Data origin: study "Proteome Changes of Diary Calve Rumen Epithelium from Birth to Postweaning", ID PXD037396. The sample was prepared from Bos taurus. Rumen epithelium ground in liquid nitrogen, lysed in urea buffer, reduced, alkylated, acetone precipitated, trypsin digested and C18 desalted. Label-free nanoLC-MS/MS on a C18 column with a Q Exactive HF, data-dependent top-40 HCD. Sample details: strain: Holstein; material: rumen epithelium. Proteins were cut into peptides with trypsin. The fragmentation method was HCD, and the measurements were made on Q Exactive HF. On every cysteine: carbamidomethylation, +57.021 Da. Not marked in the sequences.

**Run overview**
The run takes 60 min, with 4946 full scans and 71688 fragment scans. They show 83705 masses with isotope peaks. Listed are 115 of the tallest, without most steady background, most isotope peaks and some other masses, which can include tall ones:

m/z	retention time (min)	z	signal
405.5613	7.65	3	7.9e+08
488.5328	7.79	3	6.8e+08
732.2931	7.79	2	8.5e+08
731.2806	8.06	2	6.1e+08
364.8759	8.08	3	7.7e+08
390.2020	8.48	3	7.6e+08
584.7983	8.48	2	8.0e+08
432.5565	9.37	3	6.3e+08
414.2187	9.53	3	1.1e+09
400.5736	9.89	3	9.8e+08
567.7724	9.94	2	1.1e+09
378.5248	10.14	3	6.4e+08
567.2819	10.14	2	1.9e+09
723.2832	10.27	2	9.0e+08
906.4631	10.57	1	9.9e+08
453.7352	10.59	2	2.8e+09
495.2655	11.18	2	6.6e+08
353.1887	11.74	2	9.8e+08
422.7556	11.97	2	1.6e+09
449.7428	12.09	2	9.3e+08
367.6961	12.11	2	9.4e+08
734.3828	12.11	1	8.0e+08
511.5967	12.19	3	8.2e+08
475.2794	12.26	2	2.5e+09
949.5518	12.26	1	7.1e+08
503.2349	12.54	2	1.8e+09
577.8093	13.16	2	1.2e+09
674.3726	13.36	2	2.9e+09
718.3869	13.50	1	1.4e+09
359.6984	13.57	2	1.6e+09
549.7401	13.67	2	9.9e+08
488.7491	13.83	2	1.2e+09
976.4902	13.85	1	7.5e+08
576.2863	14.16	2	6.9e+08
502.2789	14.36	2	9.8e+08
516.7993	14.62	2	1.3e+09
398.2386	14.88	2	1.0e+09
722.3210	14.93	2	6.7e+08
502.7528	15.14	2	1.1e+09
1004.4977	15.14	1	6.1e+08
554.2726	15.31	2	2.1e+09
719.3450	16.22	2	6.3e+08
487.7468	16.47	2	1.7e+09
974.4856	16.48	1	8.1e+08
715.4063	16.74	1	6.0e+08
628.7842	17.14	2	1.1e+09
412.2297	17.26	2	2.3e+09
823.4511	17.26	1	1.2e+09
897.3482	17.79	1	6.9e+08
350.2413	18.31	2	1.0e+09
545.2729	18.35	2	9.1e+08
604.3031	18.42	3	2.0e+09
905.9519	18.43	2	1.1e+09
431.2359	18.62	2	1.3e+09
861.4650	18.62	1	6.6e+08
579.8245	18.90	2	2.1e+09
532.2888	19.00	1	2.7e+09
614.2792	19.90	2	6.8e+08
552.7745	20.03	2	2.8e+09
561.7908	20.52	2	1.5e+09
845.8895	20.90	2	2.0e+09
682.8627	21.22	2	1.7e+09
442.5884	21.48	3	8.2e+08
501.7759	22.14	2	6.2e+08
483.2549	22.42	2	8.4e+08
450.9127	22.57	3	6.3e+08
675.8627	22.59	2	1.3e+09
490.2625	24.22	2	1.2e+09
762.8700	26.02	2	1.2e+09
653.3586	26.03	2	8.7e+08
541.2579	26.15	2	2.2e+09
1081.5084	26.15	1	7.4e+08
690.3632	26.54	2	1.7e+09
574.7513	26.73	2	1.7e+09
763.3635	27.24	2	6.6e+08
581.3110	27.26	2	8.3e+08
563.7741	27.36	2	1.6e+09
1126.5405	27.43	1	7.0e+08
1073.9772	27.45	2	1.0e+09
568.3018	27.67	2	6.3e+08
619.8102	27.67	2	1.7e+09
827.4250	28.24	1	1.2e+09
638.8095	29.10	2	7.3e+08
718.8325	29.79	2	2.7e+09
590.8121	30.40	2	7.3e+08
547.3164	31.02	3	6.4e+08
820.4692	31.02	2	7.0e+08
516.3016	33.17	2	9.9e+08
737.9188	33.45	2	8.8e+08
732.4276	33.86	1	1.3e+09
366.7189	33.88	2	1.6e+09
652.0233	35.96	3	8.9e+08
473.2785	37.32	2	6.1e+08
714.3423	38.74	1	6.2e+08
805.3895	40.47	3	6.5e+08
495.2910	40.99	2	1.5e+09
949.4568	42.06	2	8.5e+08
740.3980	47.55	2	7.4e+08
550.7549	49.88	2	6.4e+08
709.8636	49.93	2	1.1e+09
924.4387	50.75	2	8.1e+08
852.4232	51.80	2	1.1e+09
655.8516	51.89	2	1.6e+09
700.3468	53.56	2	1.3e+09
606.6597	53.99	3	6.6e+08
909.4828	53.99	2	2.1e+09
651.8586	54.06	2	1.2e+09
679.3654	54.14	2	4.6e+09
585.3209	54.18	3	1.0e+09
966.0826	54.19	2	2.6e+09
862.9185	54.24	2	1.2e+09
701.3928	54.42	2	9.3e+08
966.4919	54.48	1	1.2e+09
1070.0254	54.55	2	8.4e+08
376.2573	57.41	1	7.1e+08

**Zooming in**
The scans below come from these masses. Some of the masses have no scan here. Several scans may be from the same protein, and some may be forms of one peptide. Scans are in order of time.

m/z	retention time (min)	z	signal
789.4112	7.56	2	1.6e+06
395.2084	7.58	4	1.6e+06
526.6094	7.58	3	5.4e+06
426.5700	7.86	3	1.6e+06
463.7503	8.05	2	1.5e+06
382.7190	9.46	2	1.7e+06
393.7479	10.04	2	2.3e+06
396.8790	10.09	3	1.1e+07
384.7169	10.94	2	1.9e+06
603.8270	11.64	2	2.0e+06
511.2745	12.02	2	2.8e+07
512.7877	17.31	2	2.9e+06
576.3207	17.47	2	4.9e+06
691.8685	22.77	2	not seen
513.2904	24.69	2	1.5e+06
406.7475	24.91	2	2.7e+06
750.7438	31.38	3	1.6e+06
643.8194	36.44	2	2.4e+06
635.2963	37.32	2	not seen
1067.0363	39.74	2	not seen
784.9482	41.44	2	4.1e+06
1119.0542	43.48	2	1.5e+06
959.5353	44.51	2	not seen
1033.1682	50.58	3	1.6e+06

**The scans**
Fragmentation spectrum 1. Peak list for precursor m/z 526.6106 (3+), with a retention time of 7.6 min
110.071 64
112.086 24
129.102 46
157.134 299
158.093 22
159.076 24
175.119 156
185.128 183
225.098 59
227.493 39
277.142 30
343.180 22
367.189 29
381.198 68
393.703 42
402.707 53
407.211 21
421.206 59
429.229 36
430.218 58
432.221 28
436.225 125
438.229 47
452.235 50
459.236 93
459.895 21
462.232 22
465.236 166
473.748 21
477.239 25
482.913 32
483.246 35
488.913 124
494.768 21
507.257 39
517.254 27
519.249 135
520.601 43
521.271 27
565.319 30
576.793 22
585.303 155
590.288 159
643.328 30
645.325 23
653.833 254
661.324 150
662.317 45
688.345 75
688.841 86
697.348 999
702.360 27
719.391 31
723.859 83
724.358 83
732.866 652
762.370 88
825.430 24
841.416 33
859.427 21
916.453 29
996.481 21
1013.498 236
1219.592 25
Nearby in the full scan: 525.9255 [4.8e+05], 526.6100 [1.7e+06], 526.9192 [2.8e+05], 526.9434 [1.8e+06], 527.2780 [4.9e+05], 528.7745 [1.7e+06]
Rank 1: LASHRPGPTAASQER
Estimated confidence: firm
Assignments:
imm H: 110.071
imm R-NH3: 112.086
a(2): 157.134
y(1)-NH3: 158.093
int. AS: 159.076
y(1): 175.119
b(2): 185.128
int. SH: 225.098
int. SHR: 381.198
y(8)-H2O++: 421.206
y(8)++: 430.218
y(3): 432.221
y(12)+++: 436.225
int. ASHR: 452.235
y(13)+++: 465.236
y(14)+++: 488.913
b(10)++: 494.768
y(10)++: 507.257
y(4): 519.249
p-H2O+++: 520.601
b(5): 565.319
y(11)-NH3++: 576.793
y(11)++: 585.303
y(5): 590.288
y(12)-NH3++: 645.325
y(12)++: 653.833
y(6): 661.324
y(13)-H2O++: 688.345
y(13)-NH3++: 688.841
y(13)++: 697.348
b(14)++: 702.360
b(7): 719.391
y(14)-H2O++: 723.859
y(14)-NH3++: 724.358
y(14)++: 732.866
y(7): 762.370
y(8)-H2O: 841.416
y(8): 859.427
y(9): 916.453
y(10)-NH3: 996.481
y(10): 1013.498

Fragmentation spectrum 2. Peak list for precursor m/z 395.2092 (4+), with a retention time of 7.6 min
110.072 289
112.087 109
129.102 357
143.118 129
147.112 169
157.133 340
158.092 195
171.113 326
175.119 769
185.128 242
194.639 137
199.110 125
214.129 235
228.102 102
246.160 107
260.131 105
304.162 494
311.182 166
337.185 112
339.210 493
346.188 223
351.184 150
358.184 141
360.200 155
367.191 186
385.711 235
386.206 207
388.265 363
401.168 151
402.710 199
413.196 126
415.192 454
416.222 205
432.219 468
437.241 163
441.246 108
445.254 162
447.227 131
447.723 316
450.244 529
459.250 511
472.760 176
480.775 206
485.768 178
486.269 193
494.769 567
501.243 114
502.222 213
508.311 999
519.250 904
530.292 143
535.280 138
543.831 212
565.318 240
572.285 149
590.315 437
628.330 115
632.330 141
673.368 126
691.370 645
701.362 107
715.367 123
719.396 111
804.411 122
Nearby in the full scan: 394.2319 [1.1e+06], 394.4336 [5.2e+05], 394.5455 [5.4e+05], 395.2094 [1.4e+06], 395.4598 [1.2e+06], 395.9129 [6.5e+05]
The same neutral mass as scan 1, in a different charge state and at about the same time. Shared peaks include that scan's b(2), b(5), b(7), b(10)++, y(1), y(3) and y(4).
Rank 1: LASHRPGPTAASQER
Estimated confidence: firm
Assignments:
imm H: 110.072
imm R-NH3: 112.087
a(2): 157.133
y(1)-NH3: 158.092
int. PT-CO: 171.113
y(1): 175.119
b(2): 185.128
int. PT: 199.110
y(4)++: 260.131
y(2): 304.162
int. RPG: 311.182
b(7)++: 360.200
y(3)-NH3: 415.192
y(3): 432.219
b(9)-H2O++: 450.244
b(9)++: 459.250
b(10)-H2O++: 485.768
b(10)-H2O++ isotope: 486.269
b(10)++: 494.769
y(4)-H2O: 501.243
y(4)-NH3: 502.222
y(4): 519.250
b(11)++: 530.292
b(5): 565.318
y(5)-H2O: 572.285
b(7): 719.396

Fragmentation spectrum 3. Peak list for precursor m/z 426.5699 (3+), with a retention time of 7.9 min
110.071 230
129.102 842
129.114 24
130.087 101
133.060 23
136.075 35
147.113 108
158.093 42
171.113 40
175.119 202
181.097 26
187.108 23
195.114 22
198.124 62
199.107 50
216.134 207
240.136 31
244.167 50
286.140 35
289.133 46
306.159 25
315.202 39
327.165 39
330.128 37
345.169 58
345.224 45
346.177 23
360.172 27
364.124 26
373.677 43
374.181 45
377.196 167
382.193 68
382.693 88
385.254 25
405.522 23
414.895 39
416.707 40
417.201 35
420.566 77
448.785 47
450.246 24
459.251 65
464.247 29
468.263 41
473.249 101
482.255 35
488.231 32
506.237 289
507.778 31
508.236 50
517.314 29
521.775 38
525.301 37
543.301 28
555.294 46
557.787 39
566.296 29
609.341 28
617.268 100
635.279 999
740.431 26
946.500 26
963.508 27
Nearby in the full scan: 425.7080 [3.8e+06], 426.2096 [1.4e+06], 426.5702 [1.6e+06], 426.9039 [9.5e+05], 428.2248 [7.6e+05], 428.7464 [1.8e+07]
Rank 1: EDHKRPSLPAK
Estimated confidence: firm
Assignments:
imm H: 110.071
y(1)-H2O: 129.102
imm R: 129.114
y(1)-NH3: 130.087
y(1): 147.113
y(3): 315.202
b(3)-H2O: 364.124
b(6)-NH3++: 373.677
b(6)++: 382.193
b(7)-H2O++: 416.707
b(7)-NH3++: 417.201
p-H2O+++: 420.566
y(8)++: 448.785
b(8)-H2O++: 473.249
b(8)++: 482.255
y(9)++: 517.314
b(9)-H2O++: 521.775
b(10)-NH3++: 557.787
b(10)++: 566.296
b(8): 963.508

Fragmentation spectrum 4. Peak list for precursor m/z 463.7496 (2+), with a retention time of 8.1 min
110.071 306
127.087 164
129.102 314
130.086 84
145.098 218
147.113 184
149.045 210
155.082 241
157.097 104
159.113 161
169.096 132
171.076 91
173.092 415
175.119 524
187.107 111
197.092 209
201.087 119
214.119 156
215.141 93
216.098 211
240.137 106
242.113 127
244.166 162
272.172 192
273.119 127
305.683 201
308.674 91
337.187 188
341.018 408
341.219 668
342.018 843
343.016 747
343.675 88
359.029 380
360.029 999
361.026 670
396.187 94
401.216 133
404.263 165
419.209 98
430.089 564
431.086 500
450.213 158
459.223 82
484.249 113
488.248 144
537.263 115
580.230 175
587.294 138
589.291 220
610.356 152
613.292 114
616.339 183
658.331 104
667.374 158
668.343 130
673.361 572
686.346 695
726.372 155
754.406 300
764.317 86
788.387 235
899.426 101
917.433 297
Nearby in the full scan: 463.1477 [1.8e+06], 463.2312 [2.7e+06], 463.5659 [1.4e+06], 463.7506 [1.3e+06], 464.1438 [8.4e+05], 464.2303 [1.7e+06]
Rank 1: ATSGPATPPK
Estimated confidence: firm
Assignments:
y(1)-H2O: 129.102
y(1)-NH3: 130.086
a(2): 145.098
y(1): 147.113
b(2)-H2O: 155.082
b(2): 173.092
b(3)-H2O: 242.113
y(2): 244.166
y(6)++: 305.683
y(3): 341.219
b(5)-H2O: 396.187
y(6): 610.356
y(7): 667.374
y(8): 754.406

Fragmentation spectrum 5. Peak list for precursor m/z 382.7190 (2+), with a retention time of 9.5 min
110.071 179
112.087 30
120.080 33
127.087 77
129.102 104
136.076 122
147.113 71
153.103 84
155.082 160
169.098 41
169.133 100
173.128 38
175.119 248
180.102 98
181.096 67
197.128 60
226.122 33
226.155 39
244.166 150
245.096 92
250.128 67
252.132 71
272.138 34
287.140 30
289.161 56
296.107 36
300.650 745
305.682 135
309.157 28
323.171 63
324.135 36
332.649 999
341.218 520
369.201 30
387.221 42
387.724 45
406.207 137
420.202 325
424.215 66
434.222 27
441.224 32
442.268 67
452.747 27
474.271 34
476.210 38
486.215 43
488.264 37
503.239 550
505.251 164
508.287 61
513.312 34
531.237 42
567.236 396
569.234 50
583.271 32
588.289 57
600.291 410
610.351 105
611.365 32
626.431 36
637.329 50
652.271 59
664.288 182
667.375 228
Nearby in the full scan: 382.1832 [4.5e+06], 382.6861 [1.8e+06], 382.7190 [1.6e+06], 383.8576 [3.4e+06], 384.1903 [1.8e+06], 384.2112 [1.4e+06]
Rank 1: PGPATPPK
Estimated confidence: firm
Assignments:
a(2): 127.087
y(1)-H2O: 129.102
y(1): 147.113
b(2): 155.082
y(2)-H2O: 226.155
y(2): 244.166
b(3): 252.132
y(6)++: 305.682
b(4): 323.171
y(3): 341.218
b(5)-H2O: 406.207
b(5): 424.215
y(4): 442.268
y(5): 513.312
y(6): 610.351
y(7): 667.375

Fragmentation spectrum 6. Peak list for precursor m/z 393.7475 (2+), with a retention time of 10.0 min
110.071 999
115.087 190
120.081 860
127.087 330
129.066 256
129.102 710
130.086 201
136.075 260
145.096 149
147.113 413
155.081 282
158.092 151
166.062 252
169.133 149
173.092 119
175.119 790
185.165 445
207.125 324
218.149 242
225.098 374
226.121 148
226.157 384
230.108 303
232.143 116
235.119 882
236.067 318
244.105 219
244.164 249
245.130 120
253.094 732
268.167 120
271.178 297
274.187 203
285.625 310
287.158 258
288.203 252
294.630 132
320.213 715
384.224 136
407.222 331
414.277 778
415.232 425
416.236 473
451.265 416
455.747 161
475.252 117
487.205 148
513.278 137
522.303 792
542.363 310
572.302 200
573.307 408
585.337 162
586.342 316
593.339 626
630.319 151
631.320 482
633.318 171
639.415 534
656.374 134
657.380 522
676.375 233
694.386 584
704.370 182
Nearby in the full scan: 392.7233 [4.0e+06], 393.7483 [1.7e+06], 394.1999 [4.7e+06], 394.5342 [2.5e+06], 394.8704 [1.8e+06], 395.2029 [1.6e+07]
Rank 1: FPKPVAK
Estimated confidence: firm
Assignments:
imm F: 120.081
y(1)-H2O: 129.102
y(1)-NH3: 130.086
y(1): 147.113
y(2): 218.149
b(2): 245.130
y(6)++: 320.213
y(4): 414.277
y(5): 542.363
y(6): 639.415

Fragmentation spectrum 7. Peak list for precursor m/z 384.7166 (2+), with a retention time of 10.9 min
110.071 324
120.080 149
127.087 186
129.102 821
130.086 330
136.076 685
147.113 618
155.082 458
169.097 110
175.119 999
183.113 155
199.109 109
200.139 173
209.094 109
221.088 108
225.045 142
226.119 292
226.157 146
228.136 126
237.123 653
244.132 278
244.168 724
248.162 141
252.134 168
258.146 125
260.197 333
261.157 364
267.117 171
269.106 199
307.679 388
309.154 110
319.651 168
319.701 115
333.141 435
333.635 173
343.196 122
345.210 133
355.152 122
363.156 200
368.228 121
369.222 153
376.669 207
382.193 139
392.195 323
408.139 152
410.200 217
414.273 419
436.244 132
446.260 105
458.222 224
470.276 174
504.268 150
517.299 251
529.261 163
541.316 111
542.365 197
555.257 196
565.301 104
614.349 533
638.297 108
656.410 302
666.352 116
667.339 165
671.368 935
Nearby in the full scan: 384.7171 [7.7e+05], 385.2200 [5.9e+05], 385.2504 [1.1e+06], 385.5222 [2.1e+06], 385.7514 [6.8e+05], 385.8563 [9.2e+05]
Rank 1: PGPATTPK
Estimated confidence: firm
Assignments:
a(2): 127.087
y(1)-H2O: 129.102
y(1)-NH3: 130.086
y(1): 147.113
b(2): 155.082
int. GPA: 226.119
y(2)-H2O: 226.157
y(2): 244.168
b(3): 252.134
y(6)++: 307.679
y(3): 345.210
y(4): 446.260
y(5): 517.299
y(6): 614.349
y(7): 671.368

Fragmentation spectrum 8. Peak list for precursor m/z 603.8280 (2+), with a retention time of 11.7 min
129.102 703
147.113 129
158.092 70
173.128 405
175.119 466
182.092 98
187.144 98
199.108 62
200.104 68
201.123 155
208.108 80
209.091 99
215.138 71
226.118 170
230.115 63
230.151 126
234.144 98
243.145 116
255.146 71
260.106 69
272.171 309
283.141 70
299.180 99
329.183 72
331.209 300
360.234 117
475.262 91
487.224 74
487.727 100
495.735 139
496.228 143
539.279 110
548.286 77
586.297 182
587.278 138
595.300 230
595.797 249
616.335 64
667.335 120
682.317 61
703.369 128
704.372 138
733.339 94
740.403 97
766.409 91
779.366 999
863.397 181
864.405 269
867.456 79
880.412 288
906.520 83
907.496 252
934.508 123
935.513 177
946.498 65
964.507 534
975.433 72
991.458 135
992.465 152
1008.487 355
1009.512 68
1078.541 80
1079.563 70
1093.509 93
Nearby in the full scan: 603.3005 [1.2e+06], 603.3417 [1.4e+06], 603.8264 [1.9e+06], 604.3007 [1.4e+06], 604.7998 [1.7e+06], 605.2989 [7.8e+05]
Rank 1: KNPTVQGTFSK
Estimated confidence: firm
Assignments:
y(1)-H2O: 129.102
y(1): 147.113
b(2)-NH3: 226.118
y(2): 234.144
b(2): 243.145
y(5): 539.279
y(6): 667.335
y(7): 766.409
y(8): 867.456
y(9)-H2O: 946.498
y(9): 964.507
y(10): 1078.541

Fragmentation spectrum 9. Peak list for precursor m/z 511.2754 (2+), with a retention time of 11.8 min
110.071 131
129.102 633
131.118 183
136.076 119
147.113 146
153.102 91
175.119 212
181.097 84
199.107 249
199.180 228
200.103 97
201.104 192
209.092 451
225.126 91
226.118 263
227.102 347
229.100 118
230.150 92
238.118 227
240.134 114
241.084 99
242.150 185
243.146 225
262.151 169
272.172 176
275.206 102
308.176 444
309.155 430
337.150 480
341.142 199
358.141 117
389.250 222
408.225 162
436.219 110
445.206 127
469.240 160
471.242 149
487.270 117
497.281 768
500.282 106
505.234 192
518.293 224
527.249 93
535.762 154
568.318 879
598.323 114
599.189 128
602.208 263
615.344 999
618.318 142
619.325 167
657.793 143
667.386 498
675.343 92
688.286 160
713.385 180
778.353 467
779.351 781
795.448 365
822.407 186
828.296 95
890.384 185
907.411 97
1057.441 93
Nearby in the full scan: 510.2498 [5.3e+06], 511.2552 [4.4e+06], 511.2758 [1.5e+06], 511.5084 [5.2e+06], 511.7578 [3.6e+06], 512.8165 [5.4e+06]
Rank 1: EPGAVAPAGPR
Estimated confidence: firm
Assignments:
y(1): 175.119
a(2): 199.107
b(2)-H2O: 209.092
int. PGA: 226.118
b(2): 227.102
int. APA: 240.134
int. AVA: 242.150
y(2): 272.172
b(4)-H2O: 337.150
b(5)-H2O: 436.219
y(5): 497.281
y(6): 568.318
y(7): 667.386
b(8)-H2O: 675.343
y(9): 795.448
Likely also present: KETKPEPMEEDLPENKK, 4+, precursor 511.26. Ions: y(1) 147.113, y(2) 275.206, y(3) 389.250, y(4) 518.293, y(5) 615.344, b(6) 713.385

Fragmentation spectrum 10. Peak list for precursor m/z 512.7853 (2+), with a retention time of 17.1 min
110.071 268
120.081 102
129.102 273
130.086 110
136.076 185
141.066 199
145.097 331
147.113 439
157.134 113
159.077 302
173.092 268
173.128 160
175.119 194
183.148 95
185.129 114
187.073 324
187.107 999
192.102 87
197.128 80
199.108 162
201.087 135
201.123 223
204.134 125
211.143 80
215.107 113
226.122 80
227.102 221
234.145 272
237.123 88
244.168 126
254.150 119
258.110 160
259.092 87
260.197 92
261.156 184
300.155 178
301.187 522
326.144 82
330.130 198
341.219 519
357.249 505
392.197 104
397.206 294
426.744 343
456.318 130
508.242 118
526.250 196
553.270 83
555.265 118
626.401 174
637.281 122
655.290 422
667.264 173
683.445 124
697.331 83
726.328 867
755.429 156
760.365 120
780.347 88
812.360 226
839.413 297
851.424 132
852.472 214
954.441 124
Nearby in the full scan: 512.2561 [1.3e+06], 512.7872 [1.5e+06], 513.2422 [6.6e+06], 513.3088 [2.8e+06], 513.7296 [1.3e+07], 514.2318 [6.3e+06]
Rank 1: ATPELATPPK
Estimated confidence: firm
Assignments:
y(1)-H2O: 129.102
y(1)-NH3: 130.086
a(2): 145.097
y(1): 147.113
b(2): 173.092
y(2): 244.168
y(3): 341.219
y(8)++: 426.744
y(7): 755.429
y(8): 852.472

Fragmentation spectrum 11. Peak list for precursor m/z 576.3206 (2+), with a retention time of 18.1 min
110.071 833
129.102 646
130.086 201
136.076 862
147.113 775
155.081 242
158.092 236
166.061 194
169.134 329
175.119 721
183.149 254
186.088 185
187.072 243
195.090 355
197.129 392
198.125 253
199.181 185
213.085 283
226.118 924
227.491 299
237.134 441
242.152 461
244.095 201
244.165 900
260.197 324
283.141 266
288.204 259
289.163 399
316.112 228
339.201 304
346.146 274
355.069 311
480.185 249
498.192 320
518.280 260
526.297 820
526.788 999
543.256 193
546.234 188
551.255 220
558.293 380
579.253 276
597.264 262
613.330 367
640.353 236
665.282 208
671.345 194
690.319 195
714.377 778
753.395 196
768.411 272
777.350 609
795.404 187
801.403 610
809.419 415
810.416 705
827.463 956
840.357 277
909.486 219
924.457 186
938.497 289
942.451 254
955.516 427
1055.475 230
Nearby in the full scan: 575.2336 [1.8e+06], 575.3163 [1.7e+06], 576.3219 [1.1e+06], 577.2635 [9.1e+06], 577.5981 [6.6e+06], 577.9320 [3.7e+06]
Rank 1: VPQLTSPGQPK
Estimated confidence: firm
Assignments:
y(1)-H2O: 129.102
y(1)-NH3: 130.086
y(1): 147.113
a(2): 169.134
b(2): 197.129
y(2): 244.165
int. PGQ: 283.141
int. PQL: 339.201
y(10)-NH3++: 518.280
y(5): 526.297
y(10)++: 526.788
y(6): 613.330
y(7): 714.377
y(8): 827.463
y(9)-NH3: 938.497
y(9): 955.516
Likely also present: GHTDSVQDISFDHSGK, 3+, precursor 577.26. Ions: b(2) 195.090, b(5) 498.192, y(5) 543.256, b(6) 597.264, y(6) 690.319, y(7) 777.350

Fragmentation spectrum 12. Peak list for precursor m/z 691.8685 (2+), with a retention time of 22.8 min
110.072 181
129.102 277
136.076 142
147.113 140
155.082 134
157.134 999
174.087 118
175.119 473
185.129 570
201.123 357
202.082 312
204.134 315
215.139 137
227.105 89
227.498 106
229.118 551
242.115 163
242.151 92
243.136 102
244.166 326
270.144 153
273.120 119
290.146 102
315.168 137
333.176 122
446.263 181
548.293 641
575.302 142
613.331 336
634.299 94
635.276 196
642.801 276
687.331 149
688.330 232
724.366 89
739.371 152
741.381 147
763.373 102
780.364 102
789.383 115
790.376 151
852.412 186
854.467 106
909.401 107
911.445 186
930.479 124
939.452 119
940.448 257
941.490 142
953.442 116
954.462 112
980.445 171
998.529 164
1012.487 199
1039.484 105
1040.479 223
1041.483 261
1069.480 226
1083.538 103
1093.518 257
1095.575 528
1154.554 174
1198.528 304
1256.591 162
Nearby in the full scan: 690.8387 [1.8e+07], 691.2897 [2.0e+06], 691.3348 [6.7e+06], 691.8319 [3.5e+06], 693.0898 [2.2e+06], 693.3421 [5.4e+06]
Rank 1: SSLPGSLQGPSQPK
Estimated confidence: firm
Assignments:
y(1)-H2O: 129.102
y(1): 147.113
int. PGS: 242.115
y(2): 244.166
b(3)-H2O: 270.144
y(11)++: 548.293
y(6): 613.331
y(7)-NH3: 724.366
y(7): 741.381
y(8): 854.467
y(9): 941.490
y(10): 998.529
y(11): 1095.575

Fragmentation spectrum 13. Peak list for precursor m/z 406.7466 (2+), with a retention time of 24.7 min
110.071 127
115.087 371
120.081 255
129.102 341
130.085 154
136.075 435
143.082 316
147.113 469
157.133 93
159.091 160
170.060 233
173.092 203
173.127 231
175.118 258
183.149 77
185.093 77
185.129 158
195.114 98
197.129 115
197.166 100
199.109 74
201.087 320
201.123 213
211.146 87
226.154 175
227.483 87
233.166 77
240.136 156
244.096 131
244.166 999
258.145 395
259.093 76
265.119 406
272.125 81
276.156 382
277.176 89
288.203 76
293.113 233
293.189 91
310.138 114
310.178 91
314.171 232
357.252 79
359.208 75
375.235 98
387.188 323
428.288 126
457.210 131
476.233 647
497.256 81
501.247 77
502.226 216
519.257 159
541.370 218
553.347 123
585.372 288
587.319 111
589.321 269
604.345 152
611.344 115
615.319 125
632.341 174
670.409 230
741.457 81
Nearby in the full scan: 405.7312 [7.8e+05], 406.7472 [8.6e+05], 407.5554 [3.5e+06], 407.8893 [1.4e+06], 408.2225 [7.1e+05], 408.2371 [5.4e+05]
Rank 1: AAELALPK
Estimated confidence: firm
Assignments:
a(2): 115.087
y(1)-H2O: 129.102
y(1)-NH3: 130.085
b(2): 143.082
y(1): 147.113
y(2)-H2O: 226.154
y(2): 244.166
b(3): 272.125
int. AEL: 314.171
y(3): 357.252
y(4): 428.288
y(5): 541.370
y(6): 670.409
y(7): 741.457

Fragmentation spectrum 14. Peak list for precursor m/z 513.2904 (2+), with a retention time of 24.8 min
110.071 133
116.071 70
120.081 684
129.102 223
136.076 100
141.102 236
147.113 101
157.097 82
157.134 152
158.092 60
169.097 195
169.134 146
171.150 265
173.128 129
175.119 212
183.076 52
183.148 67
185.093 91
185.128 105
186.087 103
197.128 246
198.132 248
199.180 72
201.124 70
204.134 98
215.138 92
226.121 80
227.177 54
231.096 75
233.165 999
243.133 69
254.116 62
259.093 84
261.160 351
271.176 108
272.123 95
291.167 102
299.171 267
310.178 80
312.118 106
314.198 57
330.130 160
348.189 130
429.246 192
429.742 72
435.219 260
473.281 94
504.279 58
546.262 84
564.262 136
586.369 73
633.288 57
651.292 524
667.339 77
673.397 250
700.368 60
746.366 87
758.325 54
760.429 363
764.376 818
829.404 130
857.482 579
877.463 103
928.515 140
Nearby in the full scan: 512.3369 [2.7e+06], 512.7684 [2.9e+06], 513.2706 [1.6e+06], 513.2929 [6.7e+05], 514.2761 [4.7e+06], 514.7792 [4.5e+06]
Rank 1: PAPSSLLQGR
Estimated confidence: firm
Assignments:
a(2): 141.102
y(1)-NH3: 158.092
b(2): 169.097
y(1): 175.119
int. PSS: 272.123
int. LQG: 299.171
y(8)++: 429.246
y(4): 473.281
p-H2O++: 504.279
y(5): 586.369
y(6): 673.397
y(7): 760.429
y(8): 857.482
y(9): 928.515

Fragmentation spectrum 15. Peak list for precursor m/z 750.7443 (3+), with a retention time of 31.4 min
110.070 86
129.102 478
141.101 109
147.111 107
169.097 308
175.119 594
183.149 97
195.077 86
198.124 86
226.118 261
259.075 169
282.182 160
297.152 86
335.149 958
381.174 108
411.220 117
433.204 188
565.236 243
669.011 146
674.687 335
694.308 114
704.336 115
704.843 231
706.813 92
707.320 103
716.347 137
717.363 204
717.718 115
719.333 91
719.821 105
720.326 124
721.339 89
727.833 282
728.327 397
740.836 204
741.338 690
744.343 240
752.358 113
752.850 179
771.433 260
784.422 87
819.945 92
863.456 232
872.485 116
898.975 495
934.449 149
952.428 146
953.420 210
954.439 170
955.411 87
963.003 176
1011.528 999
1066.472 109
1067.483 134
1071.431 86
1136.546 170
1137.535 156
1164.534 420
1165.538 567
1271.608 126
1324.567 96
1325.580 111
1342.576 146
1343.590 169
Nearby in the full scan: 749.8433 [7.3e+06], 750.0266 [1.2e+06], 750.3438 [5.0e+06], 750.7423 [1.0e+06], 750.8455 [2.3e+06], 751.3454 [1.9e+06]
Rank 1: VKPQASAAWERPAPSSLLQGR with an M+1 precursor
Estimated confidence: good
Assignments:
y(1): 175.119
y(19)+++: 674.687
y(14)++: 784.422
y(15)++: 819.945
y(16)++: 863.456
y(17)++: 898.975
y(18)++: 963.003
y(19)++: 1011.528

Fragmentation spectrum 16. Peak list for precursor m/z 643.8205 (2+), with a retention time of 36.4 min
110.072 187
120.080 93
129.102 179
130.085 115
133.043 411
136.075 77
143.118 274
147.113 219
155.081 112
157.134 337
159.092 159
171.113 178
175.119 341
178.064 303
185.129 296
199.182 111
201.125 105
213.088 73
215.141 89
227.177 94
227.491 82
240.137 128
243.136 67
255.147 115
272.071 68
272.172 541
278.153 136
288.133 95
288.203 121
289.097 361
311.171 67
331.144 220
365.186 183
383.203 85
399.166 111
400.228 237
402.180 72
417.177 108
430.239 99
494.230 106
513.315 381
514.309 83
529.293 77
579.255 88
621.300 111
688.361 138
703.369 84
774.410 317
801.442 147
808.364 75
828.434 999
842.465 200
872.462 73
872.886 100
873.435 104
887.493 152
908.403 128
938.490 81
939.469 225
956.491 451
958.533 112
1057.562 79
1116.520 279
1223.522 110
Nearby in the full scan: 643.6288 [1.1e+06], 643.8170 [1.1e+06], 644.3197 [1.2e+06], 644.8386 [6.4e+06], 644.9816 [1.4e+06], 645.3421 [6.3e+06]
Rank 1: GLCQWELQPR
Estimated confidence: firm
Assignments:
imm C(cam): 133.043
a(2): 143.118
imm W: 159.092
b(2): 171.113
y(1): 175.119
int. EL-CO: 215.141
int. EL: 243.136
y(2)-NH3: 255.147
y(2): 272.172
int. CQ: 289.097
b(3): 331.144
y(3)-NH3: 383.203
y(3): 400.228
int. LCQ: 402.180
y(4): 513.315
y(6): 828.434
y(7)-H2O: 938.490
y(7)-NH3: 939.469
y(7): 956.491
y(8): 1116.520

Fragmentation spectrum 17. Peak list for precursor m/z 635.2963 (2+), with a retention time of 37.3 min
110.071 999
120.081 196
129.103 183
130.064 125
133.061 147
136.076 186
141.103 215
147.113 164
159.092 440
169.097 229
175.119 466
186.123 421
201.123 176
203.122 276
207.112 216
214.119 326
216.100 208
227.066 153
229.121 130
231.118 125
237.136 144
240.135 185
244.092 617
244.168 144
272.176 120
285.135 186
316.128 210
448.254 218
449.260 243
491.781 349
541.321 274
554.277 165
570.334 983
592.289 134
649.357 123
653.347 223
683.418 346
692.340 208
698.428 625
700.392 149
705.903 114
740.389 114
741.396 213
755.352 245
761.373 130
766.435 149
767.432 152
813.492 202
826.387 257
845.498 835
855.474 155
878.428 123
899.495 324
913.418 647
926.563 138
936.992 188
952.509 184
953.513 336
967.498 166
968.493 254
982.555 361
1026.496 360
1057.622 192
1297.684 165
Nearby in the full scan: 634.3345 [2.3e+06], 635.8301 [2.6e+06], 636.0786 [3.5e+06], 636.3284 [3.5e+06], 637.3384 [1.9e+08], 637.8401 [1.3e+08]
Rank 1: DQLSAYLCGSR
Estimated confidence: firm
Assignments:
imm Y: 136.076
y(1): 175.119
a(2): 216.100
b(2)-NH3: 227.066
b(2): 244.092
y(5): 592.289
y(6): 755.352
y(7): 826.387
y(8): 913.418
y(9): 1026.496
Likely also present: VNESTHYDLALTDVHFKPGQIR, 4+, precursor 635.83. Ions: b(2) 214.119, y(5) 570.334, y(6) 698.428, y(7) 845.498, y(8) 982.555

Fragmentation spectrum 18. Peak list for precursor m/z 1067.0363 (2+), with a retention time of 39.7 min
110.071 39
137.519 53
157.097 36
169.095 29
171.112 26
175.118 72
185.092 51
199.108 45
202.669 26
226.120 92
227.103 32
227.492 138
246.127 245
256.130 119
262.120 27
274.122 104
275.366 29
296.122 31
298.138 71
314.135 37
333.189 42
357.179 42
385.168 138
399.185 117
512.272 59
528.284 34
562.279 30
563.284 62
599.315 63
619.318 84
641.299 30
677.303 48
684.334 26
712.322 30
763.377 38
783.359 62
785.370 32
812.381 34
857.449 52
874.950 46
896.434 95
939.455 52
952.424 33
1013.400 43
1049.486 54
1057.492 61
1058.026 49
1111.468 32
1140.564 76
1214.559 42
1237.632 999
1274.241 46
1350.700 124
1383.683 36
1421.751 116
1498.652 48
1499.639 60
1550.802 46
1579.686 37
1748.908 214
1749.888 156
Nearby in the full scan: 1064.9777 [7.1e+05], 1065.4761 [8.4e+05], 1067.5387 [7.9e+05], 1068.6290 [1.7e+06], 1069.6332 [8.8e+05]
Rank 1: SPAEPTEALPGPESHLTFPR
Estimated confidence: firm
Assignments:
imm H: 110.071
a(2): 157.097
int. PA: 169.095
int. PT-CO: 171.112
y(1): 175.118
b(2): 185.092
int. PT: 199.108
int. EP: 227.103
b(3): 256.130
int. PES-H2O: 296.122
int. PAE: 298.138
int. PES: 314.135
a(4): 357.179
b(4): 385.168
int. AEPT: 399.185
int. PTEAL: 512.272
y(10)-NH3++: 562.279
y(11)++: 619.318
b(7): 712.322
b(8): 783.359
y(7): 857.449
y(16)++: 874.950
b(9): 896.434
y(17)++: 939.455
p-H2O++: 1058.026
y(10): 1140.564
y(11): 1237.632
y(12): 1350.700
y(13): 1421.751
y(14): 1550.802
y(16): 1748.908

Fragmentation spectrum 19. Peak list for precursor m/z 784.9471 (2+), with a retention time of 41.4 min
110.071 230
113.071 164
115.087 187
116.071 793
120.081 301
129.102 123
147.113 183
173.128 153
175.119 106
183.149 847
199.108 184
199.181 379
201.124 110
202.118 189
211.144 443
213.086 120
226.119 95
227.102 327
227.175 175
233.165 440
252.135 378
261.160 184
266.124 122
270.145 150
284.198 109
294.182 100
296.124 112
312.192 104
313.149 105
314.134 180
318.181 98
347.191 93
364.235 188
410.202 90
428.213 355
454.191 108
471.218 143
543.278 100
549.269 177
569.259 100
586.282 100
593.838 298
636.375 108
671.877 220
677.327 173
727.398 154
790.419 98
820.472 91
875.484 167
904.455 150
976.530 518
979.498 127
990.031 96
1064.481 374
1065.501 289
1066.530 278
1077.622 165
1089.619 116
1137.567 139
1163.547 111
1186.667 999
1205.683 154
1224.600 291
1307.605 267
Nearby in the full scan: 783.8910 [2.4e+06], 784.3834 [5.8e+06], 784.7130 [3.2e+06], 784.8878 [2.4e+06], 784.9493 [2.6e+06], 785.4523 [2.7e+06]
Rank 1: ATPLPITSSQLIAEK
Estimated confidence: firm
Assignments:
y(1)-H2O: 129.102
y(1): 147.113
b(3)-H2O: 252.135
b(3): 270.145
int. TPL-H2O: 294.182
int. TPL: 312.192
y(3): 347.191
y(11)++: 593.838
y(8): 875.484
y(9): 976.530
y(10): 1089.619
y(11): 1186.667
b(12)-NH3: 1205.683
Likely also present: LFGSVCNIQCLEK, 2+, precursor 784.38. Ions: b(2) 261.160, b(3) 318.181, y(4) 549.269, y(5) 677.327, y(7) 904.455, y(8) 1064.481, y(9) 1163.547, y(11) 1307.605

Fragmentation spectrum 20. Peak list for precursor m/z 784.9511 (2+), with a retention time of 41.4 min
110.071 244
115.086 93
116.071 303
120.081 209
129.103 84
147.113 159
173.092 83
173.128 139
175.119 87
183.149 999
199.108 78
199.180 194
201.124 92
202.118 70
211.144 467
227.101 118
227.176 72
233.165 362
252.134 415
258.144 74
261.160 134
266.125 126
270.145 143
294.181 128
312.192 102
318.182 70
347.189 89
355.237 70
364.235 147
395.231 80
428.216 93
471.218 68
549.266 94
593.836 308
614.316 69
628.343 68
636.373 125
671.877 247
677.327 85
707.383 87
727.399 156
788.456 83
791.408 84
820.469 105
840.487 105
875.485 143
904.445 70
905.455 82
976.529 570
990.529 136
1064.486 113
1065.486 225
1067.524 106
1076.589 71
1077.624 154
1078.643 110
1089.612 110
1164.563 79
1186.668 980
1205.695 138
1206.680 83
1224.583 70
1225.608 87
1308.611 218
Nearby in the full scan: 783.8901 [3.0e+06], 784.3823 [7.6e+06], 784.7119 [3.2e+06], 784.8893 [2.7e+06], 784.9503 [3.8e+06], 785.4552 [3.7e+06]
The same precursor as scan 19 and at about the same time. The peaks in common include that scan's b(3), y(1), y(3), y(8), y(9), y(10), y(11) and y(11)++.
Rank 1: ATPLPITSSQLIAEK
Estimated confidence: firm
Assignments:
y(1)-H2O: 129.103
y(1): 147.113
b(2): 173.092
b(3)-H2O: 252.134
y(2)-H2O: 258.144
b(3): 270.145
int. TPL-H2O: 294.181
int. TPL: 312.192
y(3): 347.189
int. QLI: 355.237
y(11)++: 593.836
int. PITSSQ: 614.316
y(7): 788.456
y(8): 875.485
y(9): 976.529
y(10): 1089.612
y(11): 1186.668
b(12)-NH3: 1205.695

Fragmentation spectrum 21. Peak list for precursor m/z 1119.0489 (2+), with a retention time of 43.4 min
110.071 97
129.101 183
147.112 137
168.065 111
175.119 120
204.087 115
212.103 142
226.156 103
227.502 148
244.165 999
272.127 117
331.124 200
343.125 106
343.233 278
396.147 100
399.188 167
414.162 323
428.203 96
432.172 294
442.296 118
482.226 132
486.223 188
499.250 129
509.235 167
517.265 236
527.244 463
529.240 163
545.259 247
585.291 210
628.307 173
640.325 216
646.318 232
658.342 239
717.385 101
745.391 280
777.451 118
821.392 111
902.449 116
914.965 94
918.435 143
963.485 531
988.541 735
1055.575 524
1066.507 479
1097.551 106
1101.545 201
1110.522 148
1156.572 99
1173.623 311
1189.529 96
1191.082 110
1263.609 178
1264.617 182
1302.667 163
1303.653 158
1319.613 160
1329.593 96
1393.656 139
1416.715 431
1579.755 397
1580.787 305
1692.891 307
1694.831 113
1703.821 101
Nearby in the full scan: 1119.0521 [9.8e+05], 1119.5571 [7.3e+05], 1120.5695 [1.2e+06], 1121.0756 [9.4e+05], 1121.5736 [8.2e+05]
Rank 1: AGSDTILYNEGQPNSFTVVPK
Estimated confidence: good
Assignments:
y(1)-H2O: 129.101
y(1): 147.112
int. PN: 212.103
y(2)-H2O: 226.156
y(2): 244.165
b(4): 331.124
y(3): 343.233
b(5)-H2O: 414.162
b(5): 432.172
y(4): 442.296
b(6)-H2O: 527.244
b(6): 545.259
b(7)-H2O: 640.325
int. PNSFTV: 646.318
b(7): 658.342
y(7): 777.451
b(8): 821.392
b(9)-NH3: 918.435
y(9): 988.541
y(11): 1173.623
y(12): 1302.667
b(13)-NH3: 1329.593
y(13): 1416.715
y(14): 1579.755

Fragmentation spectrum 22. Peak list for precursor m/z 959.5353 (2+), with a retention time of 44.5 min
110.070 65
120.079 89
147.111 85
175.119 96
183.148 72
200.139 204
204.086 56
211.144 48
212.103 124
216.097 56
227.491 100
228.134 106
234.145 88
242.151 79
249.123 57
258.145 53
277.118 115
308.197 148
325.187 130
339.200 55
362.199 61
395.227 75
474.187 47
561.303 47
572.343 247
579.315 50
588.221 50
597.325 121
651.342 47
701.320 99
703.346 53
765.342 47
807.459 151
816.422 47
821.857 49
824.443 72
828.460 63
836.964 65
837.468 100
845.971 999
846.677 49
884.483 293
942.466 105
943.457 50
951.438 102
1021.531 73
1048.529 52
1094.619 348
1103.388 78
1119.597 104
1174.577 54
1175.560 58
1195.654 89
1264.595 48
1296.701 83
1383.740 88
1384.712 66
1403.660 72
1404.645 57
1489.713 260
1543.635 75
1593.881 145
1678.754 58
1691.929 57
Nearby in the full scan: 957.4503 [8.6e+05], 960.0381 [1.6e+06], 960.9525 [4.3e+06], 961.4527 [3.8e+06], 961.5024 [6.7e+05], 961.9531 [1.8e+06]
Rank 1: NLPPLSTTPLPNTPLQSK
Estimated confidence: firm
Assignments:
y(1): 147.111
int. LP-CO: 183.148
a(2): 200.139
int. LP: 211.144
int. PN: 212.103
int. NT: 216.097
b(2): 228.134
y(2): 234.145
int. LQ: 242.151
int. LPP: 308.197
b(3): 325.187
int. PLQ: 339.200
y(3): 362.199
int. PPLS: 395.227
y(5): 572.343
int. PPLSTT: 597.325
int. PNTPLQ: 651.342
b(8): 824.443
y(16)-H2O++: 836.964
y(16)-NH3++: 837.468
y(16)++: 845.971
y(8): 884.483
y(10): 1094.619
y(11): 1195.654
y(12): 1296.701
y(13): 1383.740
y(15): 1593.881

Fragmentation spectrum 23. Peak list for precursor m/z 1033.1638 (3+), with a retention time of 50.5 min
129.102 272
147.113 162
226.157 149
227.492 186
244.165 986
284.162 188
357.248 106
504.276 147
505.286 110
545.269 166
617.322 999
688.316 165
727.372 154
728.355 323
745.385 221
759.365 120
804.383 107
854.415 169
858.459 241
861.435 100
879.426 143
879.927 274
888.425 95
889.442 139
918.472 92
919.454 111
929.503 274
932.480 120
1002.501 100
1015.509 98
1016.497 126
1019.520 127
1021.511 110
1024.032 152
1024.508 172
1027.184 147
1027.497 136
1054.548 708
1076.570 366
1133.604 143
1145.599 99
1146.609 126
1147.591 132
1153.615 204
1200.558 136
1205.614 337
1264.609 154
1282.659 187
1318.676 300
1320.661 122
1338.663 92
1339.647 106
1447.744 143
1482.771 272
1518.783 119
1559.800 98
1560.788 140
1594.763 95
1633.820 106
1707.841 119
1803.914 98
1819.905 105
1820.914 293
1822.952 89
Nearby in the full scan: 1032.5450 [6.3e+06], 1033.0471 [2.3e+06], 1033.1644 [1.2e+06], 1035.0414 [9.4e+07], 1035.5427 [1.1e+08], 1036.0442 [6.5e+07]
Rank 1: HANPPATSLYATN[Deamidated]PPWIFTQEAPEEGTR with an M+1 precursor
Estimated confidence: speculative
Also possible: HANPPATSLYATNPPWIFTQEAPEEGTR with an M+2 precursor (speculative)
The extra dalton could be deamidation or an isotope peak.
Assignments (best match):
y(6): 688.316
y(7): 759.365
y(15)++: 879.426
y(15)++ isotope: 879.927
b(9): 889.442
b(13): 1339.647

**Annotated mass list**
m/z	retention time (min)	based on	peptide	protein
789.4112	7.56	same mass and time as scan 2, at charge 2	LASHRPGPTAASQER	C23H6orf132
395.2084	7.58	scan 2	LASHRPGPTAASQER	C23H6orf132
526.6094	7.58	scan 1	LASHRPGPTAASQER	C23H6orf132
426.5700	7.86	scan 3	EDHKRPSLPAK	C23H6orf132
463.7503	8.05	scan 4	ATSGPATPPK	C23H6orf132
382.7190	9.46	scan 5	PGPATPPK	C23H6orf132
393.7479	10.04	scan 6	FPKPVAK	C23H6orf132
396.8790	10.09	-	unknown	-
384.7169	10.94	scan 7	PGPATTPK	C23H6orf132
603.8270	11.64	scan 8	KNPTVQGTFSK	C23H6orf132
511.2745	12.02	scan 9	EPGAVAPAGPR	C23H6orf132
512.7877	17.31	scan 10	ATPELATPPK	C23H6orf132
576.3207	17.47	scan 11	VPQLTSPGQPK	C23H6orf132
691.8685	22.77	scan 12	SSLPGSLQGPSQPK	C23H6orf132
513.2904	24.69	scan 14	PAPSSLLQGR	C23H6orf132
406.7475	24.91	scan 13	AAELALPK	C23H6orf132
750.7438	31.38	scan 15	VKPQASAAWERPAPSSLLQGR with an M+1 precursor	C23H6orf132
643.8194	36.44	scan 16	GLCQWELQPR	C23H6orf132
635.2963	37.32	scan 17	DQLSAYLCGSR	C23H6orf132
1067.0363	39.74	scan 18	SPAEPTEALPGPESHLTFPR	C23H6orf132
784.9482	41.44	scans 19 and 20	ATPLPITSSQLIAEK	C23H6orf132
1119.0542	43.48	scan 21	AGSDTILYNEGQPNSFTVVPK	C23H6orf132
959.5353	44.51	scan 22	NLPPLSTTPLPNTPLQSK	C23H6orf132
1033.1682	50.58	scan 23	HANPPATSLYATN[Deamidated]PPWIFTQEAPEEGTR with an M+1 precursor (only a guess)	C23H6orf132, if the peptide is right

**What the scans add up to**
- Scans 1, 2, 3, 4, 5, 6, 7, 8, 9, 10, 11, 12, 13, 14, 15, 16, 17, 18, 19, 20, 21 and 22: 20 peptides of Chromosome 23 C6orf132 homolog (C23H6orf132, A0A3Q1LLX1). These scans cover residues 3-13, 279-298, 355-373, 470-480, 485-510, 614-638, 661-668, 699-708, 721-728, 779-803, 956-990, 998-1018 and 1035-1055 of its 1288 residues. Scan 23 may belong here too.